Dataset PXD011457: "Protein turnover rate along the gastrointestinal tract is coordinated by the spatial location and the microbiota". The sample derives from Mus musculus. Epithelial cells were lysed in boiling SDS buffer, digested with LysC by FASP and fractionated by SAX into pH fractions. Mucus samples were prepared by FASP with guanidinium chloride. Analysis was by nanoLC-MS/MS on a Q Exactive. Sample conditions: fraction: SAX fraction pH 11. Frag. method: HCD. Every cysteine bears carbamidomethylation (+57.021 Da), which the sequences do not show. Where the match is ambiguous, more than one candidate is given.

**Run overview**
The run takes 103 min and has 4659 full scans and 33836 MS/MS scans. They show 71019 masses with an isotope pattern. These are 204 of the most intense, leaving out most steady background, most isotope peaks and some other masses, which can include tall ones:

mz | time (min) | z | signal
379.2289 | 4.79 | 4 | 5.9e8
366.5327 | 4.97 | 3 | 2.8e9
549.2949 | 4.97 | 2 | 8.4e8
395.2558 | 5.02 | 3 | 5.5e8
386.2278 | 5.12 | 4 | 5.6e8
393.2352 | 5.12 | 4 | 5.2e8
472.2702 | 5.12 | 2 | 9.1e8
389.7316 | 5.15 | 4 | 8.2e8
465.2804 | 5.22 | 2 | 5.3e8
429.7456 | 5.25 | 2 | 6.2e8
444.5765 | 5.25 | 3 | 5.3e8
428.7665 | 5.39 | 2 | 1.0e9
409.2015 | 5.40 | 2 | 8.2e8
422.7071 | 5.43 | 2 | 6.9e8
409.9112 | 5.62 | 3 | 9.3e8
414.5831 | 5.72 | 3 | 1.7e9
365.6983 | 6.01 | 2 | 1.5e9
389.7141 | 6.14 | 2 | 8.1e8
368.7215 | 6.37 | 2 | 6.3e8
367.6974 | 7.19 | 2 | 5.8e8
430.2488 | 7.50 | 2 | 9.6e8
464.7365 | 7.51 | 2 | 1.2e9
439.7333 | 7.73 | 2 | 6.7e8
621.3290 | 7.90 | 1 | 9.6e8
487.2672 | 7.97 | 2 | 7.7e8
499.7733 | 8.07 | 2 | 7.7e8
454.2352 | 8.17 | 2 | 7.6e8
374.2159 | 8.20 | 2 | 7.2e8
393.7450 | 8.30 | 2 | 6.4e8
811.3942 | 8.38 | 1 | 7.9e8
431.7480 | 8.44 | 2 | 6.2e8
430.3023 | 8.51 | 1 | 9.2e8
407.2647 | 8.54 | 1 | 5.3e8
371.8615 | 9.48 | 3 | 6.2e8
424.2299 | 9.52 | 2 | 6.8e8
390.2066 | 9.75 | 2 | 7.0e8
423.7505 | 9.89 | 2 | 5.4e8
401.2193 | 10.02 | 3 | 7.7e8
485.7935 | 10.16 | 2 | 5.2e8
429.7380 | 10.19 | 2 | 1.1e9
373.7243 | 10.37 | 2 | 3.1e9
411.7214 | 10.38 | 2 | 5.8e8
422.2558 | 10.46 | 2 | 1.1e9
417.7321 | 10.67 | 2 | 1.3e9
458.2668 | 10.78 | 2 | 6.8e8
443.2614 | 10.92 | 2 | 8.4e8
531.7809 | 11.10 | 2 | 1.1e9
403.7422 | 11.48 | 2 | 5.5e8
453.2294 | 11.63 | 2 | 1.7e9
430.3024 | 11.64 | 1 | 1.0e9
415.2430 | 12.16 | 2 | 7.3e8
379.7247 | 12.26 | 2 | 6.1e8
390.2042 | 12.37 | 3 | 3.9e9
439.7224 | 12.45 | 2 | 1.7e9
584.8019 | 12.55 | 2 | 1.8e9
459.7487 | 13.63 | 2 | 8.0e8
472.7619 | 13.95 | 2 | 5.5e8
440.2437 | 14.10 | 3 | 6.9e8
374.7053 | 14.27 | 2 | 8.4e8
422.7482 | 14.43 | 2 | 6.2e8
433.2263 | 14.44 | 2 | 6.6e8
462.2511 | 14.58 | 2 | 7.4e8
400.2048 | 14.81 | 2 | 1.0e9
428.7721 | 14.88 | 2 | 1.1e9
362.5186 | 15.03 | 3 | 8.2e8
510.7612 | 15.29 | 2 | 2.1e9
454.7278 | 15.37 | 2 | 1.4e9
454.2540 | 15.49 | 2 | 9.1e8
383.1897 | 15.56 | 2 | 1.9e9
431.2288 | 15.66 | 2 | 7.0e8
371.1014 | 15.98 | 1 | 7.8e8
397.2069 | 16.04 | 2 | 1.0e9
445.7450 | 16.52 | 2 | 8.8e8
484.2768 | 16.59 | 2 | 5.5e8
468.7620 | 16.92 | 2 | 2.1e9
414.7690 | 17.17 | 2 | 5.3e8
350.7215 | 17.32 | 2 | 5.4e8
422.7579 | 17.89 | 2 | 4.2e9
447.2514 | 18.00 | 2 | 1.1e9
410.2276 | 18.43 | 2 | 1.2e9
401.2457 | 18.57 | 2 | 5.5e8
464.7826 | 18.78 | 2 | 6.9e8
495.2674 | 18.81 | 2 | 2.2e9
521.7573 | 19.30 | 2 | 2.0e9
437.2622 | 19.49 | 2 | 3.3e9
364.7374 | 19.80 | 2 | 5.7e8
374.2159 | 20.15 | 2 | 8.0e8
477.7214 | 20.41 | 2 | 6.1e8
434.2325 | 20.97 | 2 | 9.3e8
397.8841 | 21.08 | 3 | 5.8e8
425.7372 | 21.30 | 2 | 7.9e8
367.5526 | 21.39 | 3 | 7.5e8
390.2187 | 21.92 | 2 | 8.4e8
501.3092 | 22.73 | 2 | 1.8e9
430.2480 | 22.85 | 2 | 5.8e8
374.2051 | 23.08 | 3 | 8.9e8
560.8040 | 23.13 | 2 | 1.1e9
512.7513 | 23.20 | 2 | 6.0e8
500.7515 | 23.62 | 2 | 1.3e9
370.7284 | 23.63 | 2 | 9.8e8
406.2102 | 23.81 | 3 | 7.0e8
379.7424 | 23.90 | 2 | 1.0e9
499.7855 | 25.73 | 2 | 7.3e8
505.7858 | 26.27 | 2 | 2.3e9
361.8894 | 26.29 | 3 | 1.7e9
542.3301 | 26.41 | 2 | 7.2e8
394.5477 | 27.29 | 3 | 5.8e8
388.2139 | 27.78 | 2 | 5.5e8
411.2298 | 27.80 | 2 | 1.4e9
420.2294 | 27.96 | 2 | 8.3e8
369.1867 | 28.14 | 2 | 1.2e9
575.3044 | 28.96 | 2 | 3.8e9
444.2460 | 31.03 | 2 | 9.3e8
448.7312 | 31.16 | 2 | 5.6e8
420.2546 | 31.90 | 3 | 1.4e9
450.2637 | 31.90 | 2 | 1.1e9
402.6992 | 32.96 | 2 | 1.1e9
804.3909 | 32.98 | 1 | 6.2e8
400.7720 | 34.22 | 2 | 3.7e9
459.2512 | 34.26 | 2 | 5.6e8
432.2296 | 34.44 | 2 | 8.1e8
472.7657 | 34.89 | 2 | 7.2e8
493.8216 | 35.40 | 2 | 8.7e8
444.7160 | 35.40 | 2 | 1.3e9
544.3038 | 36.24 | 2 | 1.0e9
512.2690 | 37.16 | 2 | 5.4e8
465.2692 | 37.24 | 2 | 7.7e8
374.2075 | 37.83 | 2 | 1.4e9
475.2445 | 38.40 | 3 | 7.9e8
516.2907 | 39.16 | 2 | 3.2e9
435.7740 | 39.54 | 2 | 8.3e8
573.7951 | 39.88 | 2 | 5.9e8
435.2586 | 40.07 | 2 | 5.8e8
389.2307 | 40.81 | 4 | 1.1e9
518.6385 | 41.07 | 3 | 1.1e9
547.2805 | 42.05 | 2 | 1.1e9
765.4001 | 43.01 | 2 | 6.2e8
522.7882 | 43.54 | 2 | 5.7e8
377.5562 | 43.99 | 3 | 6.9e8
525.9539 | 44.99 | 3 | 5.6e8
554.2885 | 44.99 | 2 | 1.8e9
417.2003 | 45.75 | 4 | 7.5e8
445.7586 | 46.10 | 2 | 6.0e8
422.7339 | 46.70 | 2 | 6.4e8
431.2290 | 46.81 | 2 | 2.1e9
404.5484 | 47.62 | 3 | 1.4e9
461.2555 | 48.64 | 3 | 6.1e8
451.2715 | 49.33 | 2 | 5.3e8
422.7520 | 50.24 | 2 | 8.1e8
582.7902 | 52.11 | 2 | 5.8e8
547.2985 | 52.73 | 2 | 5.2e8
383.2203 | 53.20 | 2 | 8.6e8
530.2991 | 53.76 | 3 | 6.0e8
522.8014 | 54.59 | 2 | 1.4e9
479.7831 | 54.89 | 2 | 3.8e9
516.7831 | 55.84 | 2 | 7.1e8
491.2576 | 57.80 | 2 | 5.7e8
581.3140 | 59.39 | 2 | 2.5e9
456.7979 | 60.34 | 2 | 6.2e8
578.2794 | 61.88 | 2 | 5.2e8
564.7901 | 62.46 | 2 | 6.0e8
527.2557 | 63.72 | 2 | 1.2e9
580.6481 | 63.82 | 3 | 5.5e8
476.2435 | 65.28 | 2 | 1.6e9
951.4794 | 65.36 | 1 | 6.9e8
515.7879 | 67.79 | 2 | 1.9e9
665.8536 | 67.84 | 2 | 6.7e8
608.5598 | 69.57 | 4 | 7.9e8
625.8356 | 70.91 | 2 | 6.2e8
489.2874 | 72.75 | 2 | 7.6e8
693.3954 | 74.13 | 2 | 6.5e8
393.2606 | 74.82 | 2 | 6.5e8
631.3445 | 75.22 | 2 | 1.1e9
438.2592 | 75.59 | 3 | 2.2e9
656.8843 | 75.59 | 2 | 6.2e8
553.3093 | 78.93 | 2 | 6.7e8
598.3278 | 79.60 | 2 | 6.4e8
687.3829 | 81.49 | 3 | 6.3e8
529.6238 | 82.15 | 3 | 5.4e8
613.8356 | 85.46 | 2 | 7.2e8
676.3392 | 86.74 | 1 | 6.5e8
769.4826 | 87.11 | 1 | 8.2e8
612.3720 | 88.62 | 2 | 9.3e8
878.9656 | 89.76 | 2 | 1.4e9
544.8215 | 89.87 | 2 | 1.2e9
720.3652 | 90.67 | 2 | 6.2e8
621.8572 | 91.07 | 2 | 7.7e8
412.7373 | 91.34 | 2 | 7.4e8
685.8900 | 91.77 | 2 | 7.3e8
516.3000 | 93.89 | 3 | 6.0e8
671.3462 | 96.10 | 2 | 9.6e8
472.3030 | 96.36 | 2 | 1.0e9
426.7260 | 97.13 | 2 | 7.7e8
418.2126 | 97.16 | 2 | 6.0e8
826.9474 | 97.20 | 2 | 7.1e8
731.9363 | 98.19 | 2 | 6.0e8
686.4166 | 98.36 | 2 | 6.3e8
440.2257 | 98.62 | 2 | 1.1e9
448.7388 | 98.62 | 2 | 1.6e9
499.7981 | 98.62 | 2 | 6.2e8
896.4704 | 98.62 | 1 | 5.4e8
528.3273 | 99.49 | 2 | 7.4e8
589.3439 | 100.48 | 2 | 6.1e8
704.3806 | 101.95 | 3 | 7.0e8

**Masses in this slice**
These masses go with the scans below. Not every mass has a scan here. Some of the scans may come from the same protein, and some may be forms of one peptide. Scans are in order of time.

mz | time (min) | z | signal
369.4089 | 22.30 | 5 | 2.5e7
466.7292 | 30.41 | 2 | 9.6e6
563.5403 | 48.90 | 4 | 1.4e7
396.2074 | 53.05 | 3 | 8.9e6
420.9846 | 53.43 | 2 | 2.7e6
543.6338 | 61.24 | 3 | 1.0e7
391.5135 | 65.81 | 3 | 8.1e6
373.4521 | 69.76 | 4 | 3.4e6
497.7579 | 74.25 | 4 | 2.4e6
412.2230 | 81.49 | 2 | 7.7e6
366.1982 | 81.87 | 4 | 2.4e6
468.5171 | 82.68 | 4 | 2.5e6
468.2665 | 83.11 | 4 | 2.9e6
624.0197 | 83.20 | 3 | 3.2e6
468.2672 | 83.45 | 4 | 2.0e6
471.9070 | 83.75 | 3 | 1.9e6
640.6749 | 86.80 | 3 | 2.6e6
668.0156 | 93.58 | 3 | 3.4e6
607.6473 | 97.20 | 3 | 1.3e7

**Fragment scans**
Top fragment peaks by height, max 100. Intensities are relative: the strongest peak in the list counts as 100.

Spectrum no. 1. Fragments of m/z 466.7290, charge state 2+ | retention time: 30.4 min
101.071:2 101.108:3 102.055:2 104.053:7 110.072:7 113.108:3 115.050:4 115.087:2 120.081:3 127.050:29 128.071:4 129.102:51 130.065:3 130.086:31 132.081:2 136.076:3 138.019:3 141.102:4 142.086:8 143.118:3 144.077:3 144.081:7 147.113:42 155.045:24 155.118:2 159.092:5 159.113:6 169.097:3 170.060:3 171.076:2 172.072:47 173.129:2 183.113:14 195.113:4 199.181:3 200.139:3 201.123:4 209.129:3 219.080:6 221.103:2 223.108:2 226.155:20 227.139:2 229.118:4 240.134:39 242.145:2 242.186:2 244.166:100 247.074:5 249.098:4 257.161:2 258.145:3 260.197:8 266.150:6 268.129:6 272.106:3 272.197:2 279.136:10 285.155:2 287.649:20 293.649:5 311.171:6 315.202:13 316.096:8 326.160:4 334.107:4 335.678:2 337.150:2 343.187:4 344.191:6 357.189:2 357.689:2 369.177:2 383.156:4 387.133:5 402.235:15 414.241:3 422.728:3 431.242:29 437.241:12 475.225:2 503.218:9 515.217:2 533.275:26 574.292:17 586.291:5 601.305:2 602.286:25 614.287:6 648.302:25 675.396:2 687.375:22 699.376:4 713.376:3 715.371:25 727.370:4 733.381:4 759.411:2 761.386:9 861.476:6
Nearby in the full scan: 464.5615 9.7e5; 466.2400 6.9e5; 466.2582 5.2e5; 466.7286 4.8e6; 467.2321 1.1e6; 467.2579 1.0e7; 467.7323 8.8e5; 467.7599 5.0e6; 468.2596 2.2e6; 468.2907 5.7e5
Possible peptides:
#1 GNLDMSAPK (confidence 99%)
Protein: AHNAK nucleoprotein (Ahnak, E9Q616)
Peak identities: Imm-K at 101.108 | Imm-M at 104.053 | y1-H2O at 129.102 | y1-NH3 at 130.086 | a2 at 144.077 | y1 at 147.113 | b2-NH3 at 155.045 | b2 at 172.072 | y2-H2O at 226.155 | y2-NH3 at 227.139 | y2 at 244.166 | a3 at 257.161 | b3-NH3 at 268.129 | b3 at 285.155 | y3 at 315.202 | int(DMS-H2O) at 316.096 | int(DMS) at 334.107 | b4-NH3 at 383.156 | y4 at 402.235 | y5 at 533.275 | y6 at 648.302 | y7 at 761.386

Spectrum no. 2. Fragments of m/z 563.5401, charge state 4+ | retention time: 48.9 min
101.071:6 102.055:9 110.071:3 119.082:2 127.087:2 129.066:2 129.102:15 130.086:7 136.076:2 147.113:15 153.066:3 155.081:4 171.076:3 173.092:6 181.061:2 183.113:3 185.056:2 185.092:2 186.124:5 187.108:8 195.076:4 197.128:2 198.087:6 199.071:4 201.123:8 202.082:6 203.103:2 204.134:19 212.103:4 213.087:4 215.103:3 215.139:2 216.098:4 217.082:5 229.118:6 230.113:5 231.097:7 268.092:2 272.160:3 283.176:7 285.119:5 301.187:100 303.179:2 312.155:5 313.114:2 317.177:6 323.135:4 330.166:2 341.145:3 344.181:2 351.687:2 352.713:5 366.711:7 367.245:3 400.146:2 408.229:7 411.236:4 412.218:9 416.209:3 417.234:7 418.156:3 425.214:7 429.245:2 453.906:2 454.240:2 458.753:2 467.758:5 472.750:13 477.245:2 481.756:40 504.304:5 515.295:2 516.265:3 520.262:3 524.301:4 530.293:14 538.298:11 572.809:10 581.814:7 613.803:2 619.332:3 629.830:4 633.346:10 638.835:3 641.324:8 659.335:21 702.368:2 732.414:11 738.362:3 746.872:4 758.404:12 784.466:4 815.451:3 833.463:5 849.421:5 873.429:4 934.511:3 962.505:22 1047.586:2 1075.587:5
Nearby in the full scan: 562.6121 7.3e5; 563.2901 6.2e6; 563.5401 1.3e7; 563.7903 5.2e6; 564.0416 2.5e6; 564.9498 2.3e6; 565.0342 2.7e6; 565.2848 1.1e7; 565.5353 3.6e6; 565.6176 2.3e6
Possible peptides:
#1 IPRHEVTEISNTDVETQPGK selected as M+1 (confidence 99%)
Protein: AHNAK nucleoprotein (Ahnak, E9Q616)
Peak identities: Imm-Q at 101.071 | Imm-E at 102.055 | Imm-H at 110.071 | int(PG-CO) at 127.087 | y1-H2O at 129.102 | y1-NH3 at 130.086 | y1 at 147.113 | int(PG) at 155.081 | int(VT-H2O) at 183.113 | y2-H2O at 186.124 | y2-NH3 at 187.108 | int(NT-H2O) at 198.087 | int(TD-H2O) at 199.071 | int(VT) at 201.123 | int(SN) at 202.082 | int(TE-CO) at 203.103 | y2 at 204.134 | int(TQ-H2O) at 212.103 | int(TE-H2O) at 213.087 | int(DV) at 215.103 | int(NT) at 216.098 | int(TD) at 217.082 | int(EV) at 229.118 | int(TQ) at 230.113 | int(TE) at 231.097 | y3-H2O at 283.176 | y3 at 301.187 | int(EVT-H2O) at 312.155 | b5(2+) at 317.177 | int(EVT) at 330.166 | int(TEI) at 344.181 | b6(2+) at 366.711 | b3 at 367.245 | b7-H2O(2+) at 408.229 | y4-H2O at 411.236 | y4-NH3 at 412.218 | b7(2+) at 417.234 | int(SNTD) at 418.156 | y4 at 429.245 | b8-H2O(2+) at 472.750 | b8(2+) at 481.756 | b4 at 504.304 | int(PRHE) at 520.262 | y5 at 530.293 | b9(2+) at 538.298 | b10-H2O(2+) at 572.809 | b10(2+) at 581.814 | int(PRHEV) at 619.332 | b11-H2O(2+) at 629.830 | b5 at 633.346 | b11(2+) at 638.835 | y6-H2O at 641.324 | y6 at 659.335 | b6 at 732.414 | b13-NH3(2+) at 738.362 | b13(2+) at 746.872 | y7 at 758.404 | b7-H2O at 815.451 | b7 at 833.463 | y8 at 873.429 | a8 at 934.511 | b8 at 962.505 | b9 at 1075.587

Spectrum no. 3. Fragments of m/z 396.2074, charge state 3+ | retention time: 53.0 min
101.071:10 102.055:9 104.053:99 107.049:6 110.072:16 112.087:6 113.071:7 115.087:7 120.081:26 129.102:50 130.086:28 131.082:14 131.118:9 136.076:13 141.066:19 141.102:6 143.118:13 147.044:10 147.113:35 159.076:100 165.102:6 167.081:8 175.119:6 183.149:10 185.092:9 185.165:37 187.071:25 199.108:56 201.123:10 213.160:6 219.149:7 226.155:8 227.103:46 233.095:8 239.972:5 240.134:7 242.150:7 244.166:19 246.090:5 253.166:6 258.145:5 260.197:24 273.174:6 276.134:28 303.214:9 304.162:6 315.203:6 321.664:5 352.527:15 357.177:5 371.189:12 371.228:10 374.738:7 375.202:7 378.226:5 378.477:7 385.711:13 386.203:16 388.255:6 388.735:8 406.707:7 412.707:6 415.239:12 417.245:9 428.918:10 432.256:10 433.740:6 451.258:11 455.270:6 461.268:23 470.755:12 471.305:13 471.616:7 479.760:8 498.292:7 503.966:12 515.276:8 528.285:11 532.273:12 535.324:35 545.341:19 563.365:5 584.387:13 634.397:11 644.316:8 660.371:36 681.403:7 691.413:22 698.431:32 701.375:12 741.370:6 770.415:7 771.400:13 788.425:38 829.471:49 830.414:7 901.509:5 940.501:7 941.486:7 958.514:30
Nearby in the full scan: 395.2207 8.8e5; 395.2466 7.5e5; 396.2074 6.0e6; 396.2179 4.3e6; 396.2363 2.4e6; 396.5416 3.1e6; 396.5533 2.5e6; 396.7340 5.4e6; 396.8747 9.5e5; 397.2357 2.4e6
Possible peptides:
#1 MPEMNIRAPK (confidence 99%)
Protein: AHNAK nucleoprotein (Ahnak, E9Q616)
Peak identities: Imm-E at 102.055 | Imm-M at 104.053 | Imm-R-NH3 at 112.087 | y1-H2O at 129.102 | y1-NH3 at 130.086 | y1 at 147.113 | y2-H2O at 226.155 | y2 at 244.166 | y3 at 315.203 | y9(3+) at 352.527 | y7(2+) at 415.239 | int(NIRA) at 455.270 | y8-H2O(2+) at 470.755 | y4 at 471.305 | y8(2+) at 479.760 | int(MNIR) at 515.276 | y9(2+) at 528.285 | y5 at 584.387 | y6-NH3 at 681.403 | y6 at 698.431 | int(PEMNIR) at 741.370 | y7 at 829.471 | y8-H2O at 940.501 | y8-NH3 at 941.486 | y8 at 958.514
Likely interfering peptide: DAVIQDLERK, 3+, precursor 396.22. Ions: b2 at 187.071 | y2 at 303.214 | y3 at 432.256 | y4 at 545.341 | y5 at 660.371 | y6 at 788.425 | y7 at 901.509

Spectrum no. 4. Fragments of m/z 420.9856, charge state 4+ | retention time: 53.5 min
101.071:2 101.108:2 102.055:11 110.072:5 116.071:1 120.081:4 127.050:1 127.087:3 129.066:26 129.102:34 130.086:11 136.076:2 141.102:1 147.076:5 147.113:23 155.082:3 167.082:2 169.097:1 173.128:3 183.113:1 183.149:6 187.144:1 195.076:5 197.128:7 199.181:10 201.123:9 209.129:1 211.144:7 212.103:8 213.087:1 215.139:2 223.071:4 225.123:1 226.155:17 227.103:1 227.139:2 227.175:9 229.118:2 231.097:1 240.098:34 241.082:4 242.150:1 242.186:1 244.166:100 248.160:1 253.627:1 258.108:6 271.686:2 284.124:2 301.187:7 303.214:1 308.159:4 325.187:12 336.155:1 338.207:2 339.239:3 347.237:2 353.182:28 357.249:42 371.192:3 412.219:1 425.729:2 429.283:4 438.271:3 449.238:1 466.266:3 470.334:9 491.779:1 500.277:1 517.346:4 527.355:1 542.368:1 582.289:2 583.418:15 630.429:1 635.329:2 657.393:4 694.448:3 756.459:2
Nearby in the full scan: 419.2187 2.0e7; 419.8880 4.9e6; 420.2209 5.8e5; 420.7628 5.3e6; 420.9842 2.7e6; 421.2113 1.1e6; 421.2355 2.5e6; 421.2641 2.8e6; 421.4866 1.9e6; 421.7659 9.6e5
Possible peptides:
#1 VEGDIKGPEVDIKGPK (confidence 45%)
#2 VEGDLKGPEVDIKGPK (confidence 45%)
#3 VEGDLKGPDIDIKGPK (confidence 5%)
Protein: AHNAK nucleoprotein (Ahnak, E9Q616)
Peak identities, taking the likeliest candidate: Imm-K at 101.108 | Imm-E at 102.055 | y1-H2O at 129.102 | y1-NH3 at 130.086 | y1 at 147.113 | a2 at 201.123 | y2-H2O at 226.155 | y2-NH3 at 227.139 | b2 at 229.118 | y2 at 244.166 | y5(2+) at 271.686 | int(GPE) at 284.124 | y3 at 301.187 | int(KGPE) at 412.219 | y4 at 429.283 | y9(2+) at 491.779 | y5 at 542.368 | y6 at 657.393 | y7 at 756.459
Likely interfering peptide: EQLILPK, 2+, precursor 420.76. Ions: b2 at 258.108 | y3 at 357.249 | b3 at 371.192 | y4 at 470.334 | y5 at 583.418

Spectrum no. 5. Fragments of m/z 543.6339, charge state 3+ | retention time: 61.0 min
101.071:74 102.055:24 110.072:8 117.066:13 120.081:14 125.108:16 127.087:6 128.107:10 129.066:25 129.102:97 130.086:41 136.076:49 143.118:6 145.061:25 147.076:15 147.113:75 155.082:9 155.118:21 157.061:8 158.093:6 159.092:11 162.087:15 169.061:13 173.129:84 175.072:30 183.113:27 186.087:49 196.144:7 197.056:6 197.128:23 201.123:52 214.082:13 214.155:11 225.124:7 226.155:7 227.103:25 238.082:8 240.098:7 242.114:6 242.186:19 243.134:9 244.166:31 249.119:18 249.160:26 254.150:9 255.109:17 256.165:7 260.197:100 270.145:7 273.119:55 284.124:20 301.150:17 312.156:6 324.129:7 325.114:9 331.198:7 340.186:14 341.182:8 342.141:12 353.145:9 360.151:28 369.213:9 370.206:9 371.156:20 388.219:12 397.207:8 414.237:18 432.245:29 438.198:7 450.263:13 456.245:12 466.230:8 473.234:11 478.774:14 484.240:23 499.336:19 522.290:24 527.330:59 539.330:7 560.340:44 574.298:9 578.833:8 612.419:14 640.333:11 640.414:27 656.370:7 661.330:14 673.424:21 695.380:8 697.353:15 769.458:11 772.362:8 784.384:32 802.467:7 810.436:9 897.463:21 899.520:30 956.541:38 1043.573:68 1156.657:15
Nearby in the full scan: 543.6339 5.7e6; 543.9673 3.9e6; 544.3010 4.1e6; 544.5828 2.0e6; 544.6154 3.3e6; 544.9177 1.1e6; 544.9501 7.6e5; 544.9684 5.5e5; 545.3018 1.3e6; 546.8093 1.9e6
Possible peptides:
#1 LSSGQISGPEIKGDLK (confidence 99%)
Protein: AHNAK nucleoprotein (Ahnak, E9Q616)
Peak identities: Imm-Q at 101.071 | Imm-E at 102.055 | y1-H2O at 129.102 | y1-NH3 at 130.086 | y1 at 147.113 | a2 at 173.129 | b2-H2O at 183.113 | b2 at 201.123 | int(SGP) at 242.114 | y2-H2O at 242.186 | int(SGQ-H2O) at 255.109 | y2 at 260.197 | b3-H2O at 270.145 | int(SGQ) at 273.119 | int(GPE) at 284.124 | int(KGD) at 301.150 | int(PEI) at 340.186 | int(SSGQ) at 360.151 | int(SGPE) at 371.156 | int(GPEI) at 397.207 | y4-H2O at 414.237 | y4 at 432.245 | y8(2+) at 450.263 | b5 at 473.234 | y9(2+) at 478.774 | y10(2+) at 522.290 | y5 at 560.340 | y11(2+) at 578.833 | int(PEIKGD) at 640.333 | y6 at 673.424 | y7 at 802.467 | y8 at 899.520 | y9 at 956.541 | y10 at 1043.573 | y11 at 1156.657

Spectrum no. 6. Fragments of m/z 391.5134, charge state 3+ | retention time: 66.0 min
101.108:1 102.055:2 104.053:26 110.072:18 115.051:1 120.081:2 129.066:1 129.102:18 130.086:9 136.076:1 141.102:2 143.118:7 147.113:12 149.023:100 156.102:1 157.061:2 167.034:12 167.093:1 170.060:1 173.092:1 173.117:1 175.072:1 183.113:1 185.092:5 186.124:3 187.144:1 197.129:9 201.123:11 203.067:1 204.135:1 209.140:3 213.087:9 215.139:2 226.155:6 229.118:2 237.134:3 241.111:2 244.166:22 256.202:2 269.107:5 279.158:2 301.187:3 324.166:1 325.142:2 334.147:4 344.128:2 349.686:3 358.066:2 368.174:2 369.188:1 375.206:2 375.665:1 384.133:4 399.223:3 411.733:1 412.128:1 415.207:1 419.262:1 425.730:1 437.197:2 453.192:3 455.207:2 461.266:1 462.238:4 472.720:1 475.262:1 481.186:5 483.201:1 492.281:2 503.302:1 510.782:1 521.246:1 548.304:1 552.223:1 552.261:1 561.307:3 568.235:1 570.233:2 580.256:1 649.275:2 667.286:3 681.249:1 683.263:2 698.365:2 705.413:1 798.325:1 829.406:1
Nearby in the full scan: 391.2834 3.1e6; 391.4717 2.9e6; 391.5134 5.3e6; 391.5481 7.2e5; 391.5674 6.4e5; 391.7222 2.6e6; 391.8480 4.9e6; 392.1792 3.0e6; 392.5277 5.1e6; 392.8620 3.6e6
Possible peptides:
#1 MPDMHVSMPK (confidence 99%)
Protein: AHNAK nucleoprotein (Ahnak, E9Q616)
Peak identities: Imm-K at 101.108 | Imm-M at 104.053 | Imm-H at 110.072 | y1-H2O at 129.102 | y1-NH3 at 130.086 | y1 at 147.113 | y2-H2O at 226.155 | y2 at 244.166 | int(HVS) at 324.166 | b3 at 344.128 | y6(2+) at 349.686 | int(MHV) at 368.174 | y3 at 375.206 | int(DMH) at 384.133 | y7(2+) at 415.207 | int(MHVS) at 455.207 | y4 at 462.238 | y8(2+) at 472.720 | int(PDMH) at 481.186 | int(DMHV) at 483.201 | y9(2+) at 521.246 | y5 at 561.307 | int(PDMHV) at 580.256 | int(PDMHVS) at 667.286 | y6 at 698.365 | b7 at 798.325 | y7 at 829.406

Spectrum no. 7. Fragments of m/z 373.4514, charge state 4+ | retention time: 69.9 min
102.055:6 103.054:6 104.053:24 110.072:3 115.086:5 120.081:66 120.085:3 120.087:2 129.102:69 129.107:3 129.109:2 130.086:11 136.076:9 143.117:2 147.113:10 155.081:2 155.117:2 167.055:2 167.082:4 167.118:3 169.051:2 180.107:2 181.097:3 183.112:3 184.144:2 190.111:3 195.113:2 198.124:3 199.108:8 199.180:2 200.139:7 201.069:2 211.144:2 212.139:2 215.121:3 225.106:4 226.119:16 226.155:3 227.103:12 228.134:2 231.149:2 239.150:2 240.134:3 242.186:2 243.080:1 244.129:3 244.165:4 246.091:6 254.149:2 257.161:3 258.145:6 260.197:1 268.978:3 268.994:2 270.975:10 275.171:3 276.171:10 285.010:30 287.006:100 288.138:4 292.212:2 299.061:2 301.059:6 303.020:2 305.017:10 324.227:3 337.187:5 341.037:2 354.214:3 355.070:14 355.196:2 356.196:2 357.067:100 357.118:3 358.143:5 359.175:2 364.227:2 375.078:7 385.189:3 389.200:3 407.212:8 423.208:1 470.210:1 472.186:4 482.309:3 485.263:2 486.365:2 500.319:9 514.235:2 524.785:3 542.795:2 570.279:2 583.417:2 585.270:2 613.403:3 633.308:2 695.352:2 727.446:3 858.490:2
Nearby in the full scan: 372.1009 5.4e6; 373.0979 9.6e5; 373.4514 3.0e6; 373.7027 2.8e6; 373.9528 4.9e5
Possible peptides:
#1 FKMPEMNIKPQK (confidence 99%)
Protein: AHNAK nucleoprotein (Ahnak, E9Q616)
Peak identities: Imm-E at 102.055 | Imm-M at 104.053 | Imm-F at 120.081 | y1-H2O at 129.102 | y1-NH3 at 130.086 | y1 at 147.113 | y2-H2O at 257.161 | y2-NH3 at 258.145 | y2 at 275.171 | b2 at 276.171 | y3-H2O at 354.214 | y3-NH3 at 355.196 | int(MPE) at 358.143 | int(MNI) at 359.175 | y6(2+) at 364.227 | b3-H2O at 389.200 | b3 at 407.212 | int(PEMN) at 472.186 | y4-H2O at 482.309 | y8-H2O(2+) at 485.263 | y4 at 500.319 | y9(2+) at 542.795 | int(PEMNI) at 585.270 | y5 at 613.403 | b5 at 633.308 | y6 at 727.446 | y7 at 858.490

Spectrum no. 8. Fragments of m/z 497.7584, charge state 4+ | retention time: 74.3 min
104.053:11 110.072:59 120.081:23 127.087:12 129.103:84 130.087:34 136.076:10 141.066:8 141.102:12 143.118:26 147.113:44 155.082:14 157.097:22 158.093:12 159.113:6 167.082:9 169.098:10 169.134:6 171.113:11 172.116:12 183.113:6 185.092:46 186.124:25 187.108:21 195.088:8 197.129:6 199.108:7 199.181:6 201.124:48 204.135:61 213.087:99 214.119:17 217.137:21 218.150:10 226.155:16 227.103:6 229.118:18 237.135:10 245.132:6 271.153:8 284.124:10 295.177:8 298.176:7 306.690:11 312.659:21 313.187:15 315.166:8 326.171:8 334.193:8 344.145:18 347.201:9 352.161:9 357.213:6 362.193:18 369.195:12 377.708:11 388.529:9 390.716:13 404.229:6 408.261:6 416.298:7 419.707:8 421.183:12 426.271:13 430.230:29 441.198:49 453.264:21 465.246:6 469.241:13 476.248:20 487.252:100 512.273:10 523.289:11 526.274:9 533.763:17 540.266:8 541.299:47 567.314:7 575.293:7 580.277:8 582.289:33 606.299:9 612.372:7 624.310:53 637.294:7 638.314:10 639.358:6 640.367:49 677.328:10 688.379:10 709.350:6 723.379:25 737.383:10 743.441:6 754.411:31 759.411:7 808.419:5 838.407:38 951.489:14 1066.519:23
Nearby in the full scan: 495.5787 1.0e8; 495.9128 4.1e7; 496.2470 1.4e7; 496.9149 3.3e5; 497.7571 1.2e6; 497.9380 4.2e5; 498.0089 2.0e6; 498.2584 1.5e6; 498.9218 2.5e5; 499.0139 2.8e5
Possible peptides:
#1 SPKLDVNAPDIDVHGPEGK (confidence 99%)
Protein: AHNAK nucleoprotein (Ahnak, E9Q616)
Peak identities: Imm-H at 110.072 | int(GP-CO) at 127.087 | y1-H2O at 129.103 | y1-NH3 at 130.087 | int(AP-CO) at 141.102 | y1 at 147.113 | int(GP) at 155.082 | b3(2+) at 157.097 | b2-H2O at 167.082 | int(AP) at 169.098 | b2 at 185.092 | y2-H2O at 186.124 | y2-NH3 at 187.108 | int(HG) at 195.088 | int(PE-CO) at 199.108 | int(LD-CO) at 201.124 | y2 at 204.135 | int(PD) at 213.087 | int(VN) at 214.119 | int(PK) at 226.155 | int(PE) at 227.103 | int(LD) at 229.118 | int(VH) at 237.135 | b5(2+) at 271.153 | int(APD) at 284.124 | b3-H2O at 295.177 | y6(2+) at 312.659 | b3 at 313.187 | y3-H2O at 315.166 | int(PDI) at 326.171 | int(DID) at 344.145 | int(DVH) at 352.161 | int(KLD) at 357.213 | y7(2+) at 362.193 | b7-NH3(2+) at 369.195 | b7(2+) at 377.708 | y11(3+) at 388.529 | b4-H2O at 408.261 | y8(2+) at 419.707 | int(HGPE) at 421.183 | b4 at 426.271 | y4 at 430.230 | int(PDID) at 441.198 | int(IDVH) at 465.246 | y5-H2O at 469.241 | y9(2+) at 476.248 | y5 at 487.252 | b5-H2O at 523.289 | y10(2+) at 533.763 | int(PDIDV) at 540.266 | b5 at 541.299 | y11(2+) at 582.289 | y6-H2O at 606.299 | a6 at 612.372 | y6 at 624.310 | b6 at 640.367 | int(PDIDVH) at 677.328 | y7 at 723.379 | b7-NH3 at 737.383 | b7 at 754.411 | b8-NH3 at 808.419 | y8 at 838.407 | y9 at 951.489 | y10 at 1066.519

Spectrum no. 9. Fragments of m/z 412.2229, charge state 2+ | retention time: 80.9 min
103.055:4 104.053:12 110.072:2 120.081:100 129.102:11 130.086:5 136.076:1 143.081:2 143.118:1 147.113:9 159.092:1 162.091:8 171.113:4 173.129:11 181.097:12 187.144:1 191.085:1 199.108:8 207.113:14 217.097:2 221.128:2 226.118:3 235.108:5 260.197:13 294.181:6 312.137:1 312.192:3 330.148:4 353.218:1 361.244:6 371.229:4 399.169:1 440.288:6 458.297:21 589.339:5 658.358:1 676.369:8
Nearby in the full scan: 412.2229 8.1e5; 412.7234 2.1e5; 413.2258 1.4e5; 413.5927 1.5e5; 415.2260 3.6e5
Possible peptides:
#1 FSMPTLK (confidence 99%)
Protein: AHNAK nucleoprotein (Ahnak, E9Q616)
Peak identities: Imm-M at 104.053 | Imm-F at 120.081 | y1-H2O at 129.102 | y1-NH3 at 130.086 | y1 at 147.113 | int(PT-CO) at 171.113 | int(PT-H2O) at 181.097 | int(PT) at 199.108 | a2 at 207.113 | b2-H2O at 217.097 | b2 at 235.108 | y2 at 260.197 | int(PTL-H2O) at 294.181 | int(MPT-H2O) at 312.137 | int(PTL) at 312.192 | int(MPT) at 330.148 | y3 at 361.244 | y4-H2O at 440.288 | y4 at 458.297 | y5 at 589.339 | y6-H2O at 658.358 | y6 at 676.369

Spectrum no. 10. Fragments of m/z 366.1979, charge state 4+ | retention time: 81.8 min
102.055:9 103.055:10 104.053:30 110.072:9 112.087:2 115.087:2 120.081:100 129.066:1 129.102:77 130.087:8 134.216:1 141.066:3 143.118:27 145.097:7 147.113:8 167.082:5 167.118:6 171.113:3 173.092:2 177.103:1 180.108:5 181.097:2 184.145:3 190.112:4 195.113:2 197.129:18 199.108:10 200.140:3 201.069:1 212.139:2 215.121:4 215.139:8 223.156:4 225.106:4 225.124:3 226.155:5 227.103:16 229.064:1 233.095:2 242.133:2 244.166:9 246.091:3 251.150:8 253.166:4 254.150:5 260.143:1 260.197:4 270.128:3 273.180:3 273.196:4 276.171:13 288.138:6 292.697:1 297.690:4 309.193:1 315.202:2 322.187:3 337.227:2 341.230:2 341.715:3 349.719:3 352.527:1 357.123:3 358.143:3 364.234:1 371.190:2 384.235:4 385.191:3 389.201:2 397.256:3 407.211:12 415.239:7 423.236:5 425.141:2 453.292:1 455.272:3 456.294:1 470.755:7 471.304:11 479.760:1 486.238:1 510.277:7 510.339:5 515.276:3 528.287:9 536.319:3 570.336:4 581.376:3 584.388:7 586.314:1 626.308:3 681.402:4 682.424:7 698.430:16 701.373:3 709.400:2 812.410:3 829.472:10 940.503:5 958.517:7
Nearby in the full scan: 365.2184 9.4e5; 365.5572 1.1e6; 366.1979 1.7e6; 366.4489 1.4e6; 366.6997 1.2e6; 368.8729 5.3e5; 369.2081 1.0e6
Compared with scan 3, this peptide measures about 275.16 Da heavier. Recurring here: scan 3's y5, y6, y7, y7(2+), y8, y8(2+), y9(2+) and y9(3+).
Possible peptides:
#1 FKMPEMNIRAPK (confidence 99%)
Protein: AHNAK nucleoprotein (Ahnak, E9Q616)
Peak identities: Imm-E at 102.055 | Imm-M at 104.053 | Imm-R-NH3 at 112.087 | Imm-F at 120.081 | y1-H2O at 129.102 | y1-NH3 at 130.087 | y1 at 147.113 | int(PE-CO) at 199.108 | y2-H2O at 226.155 | int(PE) at 227.103 | y2 at 244.166 | int(MN) at 246.091 | int(KM) at 260.143 | b2 at 276.171 | y5(2+) at 292.697 | y3 at 315.202 | int(IRA) at 341.230 | y6(2+) at 349.719 | y9(3+) at 352.527 | int(MPE) at 358.143 | int(NIR) at 384.235 | b3-H2O at 389.201 | b3 at 407.211 | y7(2+) at 415.239 | y4-H2O at 453.292 | int(NIRA) at 455.272 | y8-H2O(2+) at 470.755 | y4 at 471.304 | y8(2+) at 479.760 | int(KMPE) at 486.238 | int(MNIR) at 515.276 | y9(2+) at 528.287 | y5 at 584.388 | y6-NH3 at 681.402 | y6 at 698.430 | y7 at 829.472 | y8-H2O at 940.503 | y8 at 958.517
Likely interfering peptide: ELGITALHIK, 3+, precursor 365.56. Ions: y2 at 260.197 | y3 at 397.256 | y4 at 510.339 | y5 at 581.376 | y6 at 682.424

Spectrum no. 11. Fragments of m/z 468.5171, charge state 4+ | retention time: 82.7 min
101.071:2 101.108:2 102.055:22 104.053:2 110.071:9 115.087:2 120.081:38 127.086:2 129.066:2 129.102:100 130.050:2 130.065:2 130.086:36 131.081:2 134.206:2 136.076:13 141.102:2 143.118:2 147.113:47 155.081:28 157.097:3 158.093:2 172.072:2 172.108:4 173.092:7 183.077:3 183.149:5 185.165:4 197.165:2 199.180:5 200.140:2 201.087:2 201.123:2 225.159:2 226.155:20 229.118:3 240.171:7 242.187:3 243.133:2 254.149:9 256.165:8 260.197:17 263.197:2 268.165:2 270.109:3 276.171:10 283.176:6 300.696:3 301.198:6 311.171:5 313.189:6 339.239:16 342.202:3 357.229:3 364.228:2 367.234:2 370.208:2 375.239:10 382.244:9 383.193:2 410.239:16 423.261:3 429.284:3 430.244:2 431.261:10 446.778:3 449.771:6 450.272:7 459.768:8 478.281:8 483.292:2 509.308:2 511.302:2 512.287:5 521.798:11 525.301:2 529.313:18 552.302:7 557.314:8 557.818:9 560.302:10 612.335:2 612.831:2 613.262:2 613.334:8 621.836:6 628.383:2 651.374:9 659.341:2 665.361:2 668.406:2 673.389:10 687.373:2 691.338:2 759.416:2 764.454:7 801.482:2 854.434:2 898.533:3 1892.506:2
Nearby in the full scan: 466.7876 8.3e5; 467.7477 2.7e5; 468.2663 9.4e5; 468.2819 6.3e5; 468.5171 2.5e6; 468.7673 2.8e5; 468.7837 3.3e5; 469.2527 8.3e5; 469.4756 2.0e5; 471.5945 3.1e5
Possible peptides:
#1 FKVPGVEASGPKIEGNLK selected as M+1 (confidence 99%)
Protein: AHNAK nucleoprotein (Ahnak, E9Q616)
Peak identities: Imm-K at 101.108 | Imm-E at 102.055 | Imm-F at 120.081 | y1-H2O at 129.102 | y1-NH3 at 130.086 | y1 at 147.113 | y2-H2O at 242.187 | int(VPG) at 254.149 | y2 at 260.197 | b2 at 276.171 | int(GPK) at 283.176 | int(PKI) at 339.239 | b3-H2O at 357.229 | b7-H2O(2+) at 370.208 | b3 at 375.239 | int(KVPG) at 382.244 | int(PGVE) at 383.193 | y4 at 431.261 | y8(2+) at 449.771 | y8(2+) isotope at 450.272 | y9(2+) at 478.281 | b5-H2O at 511.302 | b5-NH3 at 512.287 | y10(2+) at 521.798 | int(PKIEG) at 525.301 | b5 at 529.313 | y11(2+) at 557.314 | y11(2+) isotope at 557.818 | y5 at 560.302 | y12-H2O(2+) at 612.831 | y12-H2O(2+) isotope at 613.334 | y12(2+) at 621.836 | b6 at 628.383 | y6 at 673.389 | y7 at 801.482 | y8 at 898.533

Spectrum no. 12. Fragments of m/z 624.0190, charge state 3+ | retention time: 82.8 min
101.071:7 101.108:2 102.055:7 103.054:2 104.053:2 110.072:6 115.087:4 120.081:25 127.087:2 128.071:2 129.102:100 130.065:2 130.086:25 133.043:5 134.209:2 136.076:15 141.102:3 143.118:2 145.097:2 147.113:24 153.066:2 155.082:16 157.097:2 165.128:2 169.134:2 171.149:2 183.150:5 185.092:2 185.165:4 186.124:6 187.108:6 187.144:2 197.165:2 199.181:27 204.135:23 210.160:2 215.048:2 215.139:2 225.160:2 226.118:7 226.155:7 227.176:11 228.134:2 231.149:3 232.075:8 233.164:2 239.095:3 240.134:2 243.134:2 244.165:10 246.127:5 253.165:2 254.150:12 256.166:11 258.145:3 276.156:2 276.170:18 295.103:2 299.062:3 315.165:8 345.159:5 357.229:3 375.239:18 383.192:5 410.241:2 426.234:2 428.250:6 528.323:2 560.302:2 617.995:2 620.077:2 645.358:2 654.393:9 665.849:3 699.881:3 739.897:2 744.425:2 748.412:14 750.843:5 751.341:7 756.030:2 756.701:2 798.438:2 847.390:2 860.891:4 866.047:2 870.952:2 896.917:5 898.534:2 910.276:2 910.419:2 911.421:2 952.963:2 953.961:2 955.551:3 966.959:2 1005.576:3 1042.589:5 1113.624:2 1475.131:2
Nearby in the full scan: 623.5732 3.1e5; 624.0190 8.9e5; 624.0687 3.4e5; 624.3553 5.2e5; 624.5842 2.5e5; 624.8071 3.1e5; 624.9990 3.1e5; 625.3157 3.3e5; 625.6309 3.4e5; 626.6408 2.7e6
Possible peptides:
#1 FKVPGVEASGPKIEGNLK (confidence 99%)
Protein: AHNAK nucleoprotein (Ahnak, E9Q616)
Peak identities: Imm-K at 101.108 | Imm-E at 102.055 | Imm-F at 120.081 | y1-H2O at 129.102 | y1-NH3 at 130.086 | y1 at 147.113 | b4-NH3(2+) at 228.134 | int(VPG) at 254.150 | b2 at 276.170 | b3-H2O at 357.229 | b3 at 375.239 | int(PGVE) at 383.192 | int(KIEG) at 428.250 | y5 at 560.302 | y14(2+) at 699.881 | b15-H2O(2+) at 739.897 | y15(2+) at 748.412 | y8 at 898.534 | y9 at 955.551 | y10 at 1042.589 | y11 at 1113.624

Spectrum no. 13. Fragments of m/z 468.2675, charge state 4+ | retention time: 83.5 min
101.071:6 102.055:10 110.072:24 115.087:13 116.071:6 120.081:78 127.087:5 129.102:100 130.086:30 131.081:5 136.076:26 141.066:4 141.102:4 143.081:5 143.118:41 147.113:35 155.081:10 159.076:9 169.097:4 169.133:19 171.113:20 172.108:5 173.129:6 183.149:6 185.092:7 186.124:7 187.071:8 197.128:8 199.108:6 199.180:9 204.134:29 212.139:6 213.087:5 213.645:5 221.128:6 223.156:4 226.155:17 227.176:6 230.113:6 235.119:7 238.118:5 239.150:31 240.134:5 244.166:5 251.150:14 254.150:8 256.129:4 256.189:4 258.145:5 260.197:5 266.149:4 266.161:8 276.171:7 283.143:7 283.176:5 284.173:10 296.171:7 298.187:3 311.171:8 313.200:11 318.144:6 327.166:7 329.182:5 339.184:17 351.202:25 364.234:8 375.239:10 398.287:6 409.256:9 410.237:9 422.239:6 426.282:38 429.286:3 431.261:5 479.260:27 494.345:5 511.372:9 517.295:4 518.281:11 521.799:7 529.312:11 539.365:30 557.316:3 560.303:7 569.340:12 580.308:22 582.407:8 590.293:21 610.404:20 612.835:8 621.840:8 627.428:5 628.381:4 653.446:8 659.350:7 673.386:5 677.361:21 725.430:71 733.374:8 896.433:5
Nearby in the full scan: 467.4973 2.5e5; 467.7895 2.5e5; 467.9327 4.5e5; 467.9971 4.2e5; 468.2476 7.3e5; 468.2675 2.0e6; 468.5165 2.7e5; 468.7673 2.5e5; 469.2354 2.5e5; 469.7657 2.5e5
The same neutral mass as scan 12, at another charge. Recurring here: scan 12's b2, b3, y1 and y5.
Possible peptides:
#1 FKVPGVEASGPKIEGNLK (confidence 99%)
Protein: AHNAK nucleoprotein (Ahnak, E9Q616)
Peak identities: Imm-E at 102.055 | Imm-F at 120.081 | y1-H2O at 129.102 | y1-NH3 at 130.086 | y1 at 147.113 | y2 at 260.197 | b2 at 276.171 | b3 at 375.239 | y4 at 431.261 | y10(2+) at 521.799 | b5 at 529.312 | y11(2+) at 557.316 | y5 at 560.303 | y12-H2O(2+) at 612.835 | y12(2+) at 621.840 | b6 at 628.381 | y6 at 673.386
Likely interfering peptide: GLSAIPVSTFYSQPHHK, 4+, precursor 468.00. Ions: b2 at 171.113 | b3 at 258.145 | y2 at 284.173 | b4 at 329.182 | y4 at 518.281 | y6 at 733.374 | y7 at 896.433

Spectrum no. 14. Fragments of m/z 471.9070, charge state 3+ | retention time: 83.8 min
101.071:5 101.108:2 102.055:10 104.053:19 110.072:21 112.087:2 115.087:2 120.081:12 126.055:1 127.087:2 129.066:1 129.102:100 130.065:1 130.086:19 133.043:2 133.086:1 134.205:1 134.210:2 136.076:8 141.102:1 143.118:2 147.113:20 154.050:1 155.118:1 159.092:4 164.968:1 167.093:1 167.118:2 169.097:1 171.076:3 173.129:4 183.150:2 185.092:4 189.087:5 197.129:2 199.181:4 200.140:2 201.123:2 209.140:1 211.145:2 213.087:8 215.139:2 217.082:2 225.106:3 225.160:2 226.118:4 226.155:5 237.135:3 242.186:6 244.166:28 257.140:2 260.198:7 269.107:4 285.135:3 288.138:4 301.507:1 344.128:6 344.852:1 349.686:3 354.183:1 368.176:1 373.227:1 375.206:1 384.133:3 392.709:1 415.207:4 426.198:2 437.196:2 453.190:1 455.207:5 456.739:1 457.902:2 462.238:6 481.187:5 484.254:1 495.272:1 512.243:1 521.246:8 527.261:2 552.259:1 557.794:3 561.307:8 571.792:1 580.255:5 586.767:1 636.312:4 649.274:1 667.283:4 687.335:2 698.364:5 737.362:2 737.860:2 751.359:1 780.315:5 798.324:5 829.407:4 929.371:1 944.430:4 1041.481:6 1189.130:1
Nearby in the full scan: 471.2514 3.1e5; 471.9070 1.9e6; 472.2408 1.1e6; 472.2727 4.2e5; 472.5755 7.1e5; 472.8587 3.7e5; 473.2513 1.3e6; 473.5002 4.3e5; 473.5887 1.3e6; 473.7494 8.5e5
Relative to scan 6, this peptide measures about 241.18 Da heavier. Recurring here: scan 6's y3, y4, y5, y6, y6(2+), y7, y7(2+) and y9(2+).
Possible peptides:
#1 LKMPDMHVSMPK (confidence 99%)
Protein: AHNAK nucleoprotein (Ahnak, E9Q616)
Peak identities: Imm-K at 101.108 | Imm-M at 104.053 | Imm-H at 110.072 | y1-H2O at 129.102 | y1-NH3 at 130.086 | y1 at 147.113 | b2-NH3 at 225.160 | y2-H2O at 226.155 | b2 at 242.186 | y2 at 244.166 | int(MPD) at 344.128 | y6(2+) at 349.686 | int(MHV) at 368.176 | b3 at 373.227 | y3 at 375.206 | int(DMH) at 384.133 | y7(2+) at 415.207 | int(MHVS) at 455.207 | y4 at 462.238 | int(PDMH) at 481.187 | y9-H2O(2+) at 512.243 | y9(2+) at 521.246 | y5 at 561.307 | int(PDMHV) at 580.255 | y10(2+) at 586.767 | int(PDMHVS) at 667.283 | y6 at 698.364 | y7 at 829.407 | y8 at 944.430 | y9 at 1041.481

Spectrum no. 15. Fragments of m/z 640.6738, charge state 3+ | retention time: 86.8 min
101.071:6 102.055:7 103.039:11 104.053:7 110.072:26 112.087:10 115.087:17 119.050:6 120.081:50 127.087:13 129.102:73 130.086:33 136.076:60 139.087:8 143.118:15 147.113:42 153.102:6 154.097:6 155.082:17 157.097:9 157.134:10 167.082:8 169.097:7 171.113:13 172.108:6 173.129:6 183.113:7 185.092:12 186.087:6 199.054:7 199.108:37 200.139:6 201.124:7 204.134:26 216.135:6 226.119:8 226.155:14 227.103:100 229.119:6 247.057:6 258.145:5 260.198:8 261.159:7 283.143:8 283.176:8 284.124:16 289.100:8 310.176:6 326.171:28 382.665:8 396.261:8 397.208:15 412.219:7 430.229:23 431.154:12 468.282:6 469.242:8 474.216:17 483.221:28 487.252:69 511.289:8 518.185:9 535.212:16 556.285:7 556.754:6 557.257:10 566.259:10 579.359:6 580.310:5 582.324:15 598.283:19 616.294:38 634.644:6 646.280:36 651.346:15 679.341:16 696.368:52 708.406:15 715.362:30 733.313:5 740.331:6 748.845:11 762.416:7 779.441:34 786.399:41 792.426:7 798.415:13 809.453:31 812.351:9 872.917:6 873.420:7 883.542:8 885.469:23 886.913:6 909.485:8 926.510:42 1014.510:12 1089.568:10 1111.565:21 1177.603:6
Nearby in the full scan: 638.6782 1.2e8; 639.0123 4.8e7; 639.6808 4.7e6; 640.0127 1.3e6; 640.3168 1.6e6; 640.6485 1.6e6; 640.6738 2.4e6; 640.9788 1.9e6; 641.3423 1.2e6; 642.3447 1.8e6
Possible peptides:
#1 GPKLDANIPEVAVEGPEGK (confidence 99%)
Protein: AHNAK nucleoprotein (Ahnak, E9Q616)
Peak identities: Imm-E at 102.055 | a2 at 127.087 | y1-H2O at 129.102 | y1-NH3 at 130.086 | y1 at 147.113 | b2 at 155.082 | y2 at 204.134 | b3 at 283.176 | int(EGP) at 284.124 | int(PEV) at 326.171 | b4 at 396.261 | int(PEVA) at 397.208 | y4-H2O at 412.219 | y4 at 430.229 | y5-H2O at 469.242 | y5 at 487.252 | b5 at 511.289 | y11(2+) at 556.285 | b6 at 582.324 | y6-H2O at 598.283 | y6 at 616.294 | b7-NH3 at 679.341 | b7 at 696.368 | y7 at 715.362 | y8 at 786.399 | b8-NH3 at 792.426 | b8 at 809.453 | y9 at 885.469 | y10 at 1014.510 | y11 at 1111.565

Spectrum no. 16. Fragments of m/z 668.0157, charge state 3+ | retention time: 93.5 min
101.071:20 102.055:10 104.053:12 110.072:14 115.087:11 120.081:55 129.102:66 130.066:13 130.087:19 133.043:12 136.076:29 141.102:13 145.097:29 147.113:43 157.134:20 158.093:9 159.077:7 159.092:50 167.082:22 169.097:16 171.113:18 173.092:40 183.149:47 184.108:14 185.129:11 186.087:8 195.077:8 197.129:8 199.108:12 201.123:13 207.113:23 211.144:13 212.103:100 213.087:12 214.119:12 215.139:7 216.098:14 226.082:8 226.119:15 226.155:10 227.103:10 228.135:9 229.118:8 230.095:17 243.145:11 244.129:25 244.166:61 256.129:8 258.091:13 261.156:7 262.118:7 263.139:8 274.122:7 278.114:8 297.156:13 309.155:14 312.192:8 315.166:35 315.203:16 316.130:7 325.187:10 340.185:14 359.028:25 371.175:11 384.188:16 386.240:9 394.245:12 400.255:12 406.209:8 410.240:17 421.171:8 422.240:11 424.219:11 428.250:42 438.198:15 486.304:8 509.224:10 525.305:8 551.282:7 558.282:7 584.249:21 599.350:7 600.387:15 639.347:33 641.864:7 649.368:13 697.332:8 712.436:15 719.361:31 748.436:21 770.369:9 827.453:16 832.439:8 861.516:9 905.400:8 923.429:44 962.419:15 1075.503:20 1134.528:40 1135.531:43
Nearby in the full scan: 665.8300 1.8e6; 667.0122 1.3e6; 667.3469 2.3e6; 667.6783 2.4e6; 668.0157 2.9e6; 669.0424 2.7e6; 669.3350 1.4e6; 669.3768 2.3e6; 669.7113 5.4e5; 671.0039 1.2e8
Possible peptides:
#1 IGACRISMADVDLNVAAPK selected as M+1 (confidence 90%)
Protein: AHNAK nucleoprotein (Ahnak, E9Q616)
Peak identities: Imm-M at 104.053 | y1-H2O at 129.102 | y1-NH3 at 130.087 | Imm-C(cam) at 133.043 | y1 at 147.113 | b2 at 171.113 | y2-H2O at 226.155 | y2 at 244.166 | y3 at 315.203 | y4 at 386.240 | b5 at 558.282 | y6 at 599.350 | y7 at 712.436 | b10 at 1075.503

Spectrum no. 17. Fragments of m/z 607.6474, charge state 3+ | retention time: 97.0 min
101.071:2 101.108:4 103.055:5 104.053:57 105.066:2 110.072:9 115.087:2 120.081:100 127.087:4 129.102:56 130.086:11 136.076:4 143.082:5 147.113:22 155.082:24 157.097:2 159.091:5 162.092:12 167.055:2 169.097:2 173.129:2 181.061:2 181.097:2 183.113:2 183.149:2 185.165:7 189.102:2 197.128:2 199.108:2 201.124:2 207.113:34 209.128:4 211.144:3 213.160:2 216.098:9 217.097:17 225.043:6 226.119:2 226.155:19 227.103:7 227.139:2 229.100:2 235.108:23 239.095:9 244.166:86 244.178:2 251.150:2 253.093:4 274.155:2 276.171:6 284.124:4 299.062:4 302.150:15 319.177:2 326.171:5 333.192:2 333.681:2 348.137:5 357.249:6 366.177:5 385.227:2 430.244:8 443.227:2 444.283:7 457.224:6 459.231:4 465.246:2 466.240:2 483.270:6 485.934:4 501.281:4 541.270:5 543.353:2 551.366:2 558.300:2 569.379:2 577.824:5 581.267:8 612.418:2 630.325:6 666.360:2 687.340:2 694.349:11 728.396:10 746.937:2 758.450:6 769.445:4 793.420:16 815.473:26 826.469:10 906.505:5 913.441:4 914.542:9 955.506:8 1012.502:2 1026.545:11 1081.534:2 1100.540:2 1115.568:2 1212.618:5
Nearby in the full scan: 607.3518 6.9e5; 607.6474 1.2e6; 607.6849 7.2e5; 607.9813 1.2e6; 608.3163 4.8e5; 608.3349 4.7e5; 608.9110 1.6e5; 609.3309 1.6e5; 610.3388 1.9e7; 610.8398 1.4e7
Possible peptides:
#1 FSMPGFKAEGPEVSLPK (confidence 99%)
Protein: AHNAK nucleoprotein (Ahnak, E9Q616)
Peak identities: Imm-K at 101.108 | Imm-M at 104.053 | Imm-F at 120.081 | int(PG-CO) at 127.087 | y1-H2O at 129.102 | y1-NH3 at 130.086 | y1 at 147.113 | int(PG) at 155.082 | int(SL-CO) at 173.129 | int(SL-H2O) at 183.113 | int(LP-CO) at 183.149 | int(PE-CO) at 199.108 | int(SL) at 201.124 | a2 at 207.113 | int(LP) at 211.144 | b2-H2O at 217.097 | y2-H2O at 226.155 | int(PE) at 227.103 | y2-NH3 at 227.139 | int(MP) at 229.100 | b2 at 235.108 | y2 at 244.166 | int(FK) at 276.171 | int(EGP) at 284.124 | int(PGF) at 302.150 | int(PEV) at 326.171 | int(GFK) at 333.192 | b3-H2O at 348.137 | y3 at 357.249 | y7(2+) at 385.227 | int(PGFK) at 430.244 | y4 at 444.283 | y14(3+) at 485.934 | int(PGFKA) at 501.281 | y5 at 543.353 | y11(2+) at 577.824 | int(PGFKAE) at 630.325 | y14(2+) at 728.396 | y7 at 769.445 | y8 at 826.469 | y9 at 955.506 | y10 at 1026.545

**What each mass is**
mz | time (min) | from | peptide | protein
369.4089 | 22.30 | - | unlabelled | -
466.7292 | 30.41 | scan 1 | GNLDMSAPK | Ahnak
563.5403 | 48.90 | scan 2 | IPRHEVTEISNTDVETQPGK selected as M+1 | Ahnak
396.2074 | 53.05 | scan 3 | MPEMNIRAPK | Ahnak
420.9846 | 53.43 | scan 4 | VEGDIKGPEVDIKGPK (I or L uncertain) | Ahnak
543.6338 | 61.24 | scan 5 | LSSGQISGPEIKGDLK | Ahnak
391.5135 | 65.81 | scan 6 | MPDMHVSMPK | Ahnak
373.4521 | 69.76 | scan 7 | FKMPEMNIKPQK | Ahnak
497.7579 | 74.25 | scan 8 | SPKLDVNAPDIDVHGPEGK | Ahnak
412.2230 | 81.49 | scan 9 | FSMPTLK | Ahnak
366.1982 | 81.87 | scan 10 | FKMPEMNIRAPK | Ahnak
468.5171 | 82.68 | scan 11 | FKVPGVEASGPKIEGNLK selected as M+1 | Ahnak
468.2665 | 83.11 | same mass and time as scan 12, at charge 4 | FKVPGVEASGPKIEGNLK | Ahnak
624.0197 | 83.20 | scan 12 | FKVPGVEASGPKIEGNLK | Ahnak
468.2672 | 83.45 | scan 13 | FKVPGVEASGPKIEGNLK | Ahnak
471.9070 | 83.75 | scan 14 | LKMPDMHVSMPK | Ahnak
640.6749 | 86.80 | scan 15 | GPKLDANIPEVAVEGPEGK | Ahnak
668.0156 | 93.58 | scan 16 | IGACRISMADVDLNVAAPK selected as M+1 | Ahnak
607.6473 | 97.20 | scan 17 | FSMPGFKAEGPEVSLPK | Ahnak

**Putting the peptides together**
- Scans 1, 2, 3, 4, 5, 6, 7, 8, 9, 10, 11, 12, 13, 14, 15, 16 and 17: 15 peptides of AHNAK nucleoprotein (Ahnak, E9Q616). These scans cover residues 185-204, 570-588, 805-816, 1082-1090, 1133-1139, 1261-1277, 1560-1571, 2334-2352, 2462-2477, 2985-3003, 3009-3020, 4923-4940 and 5286-5301 of its 5656 residues.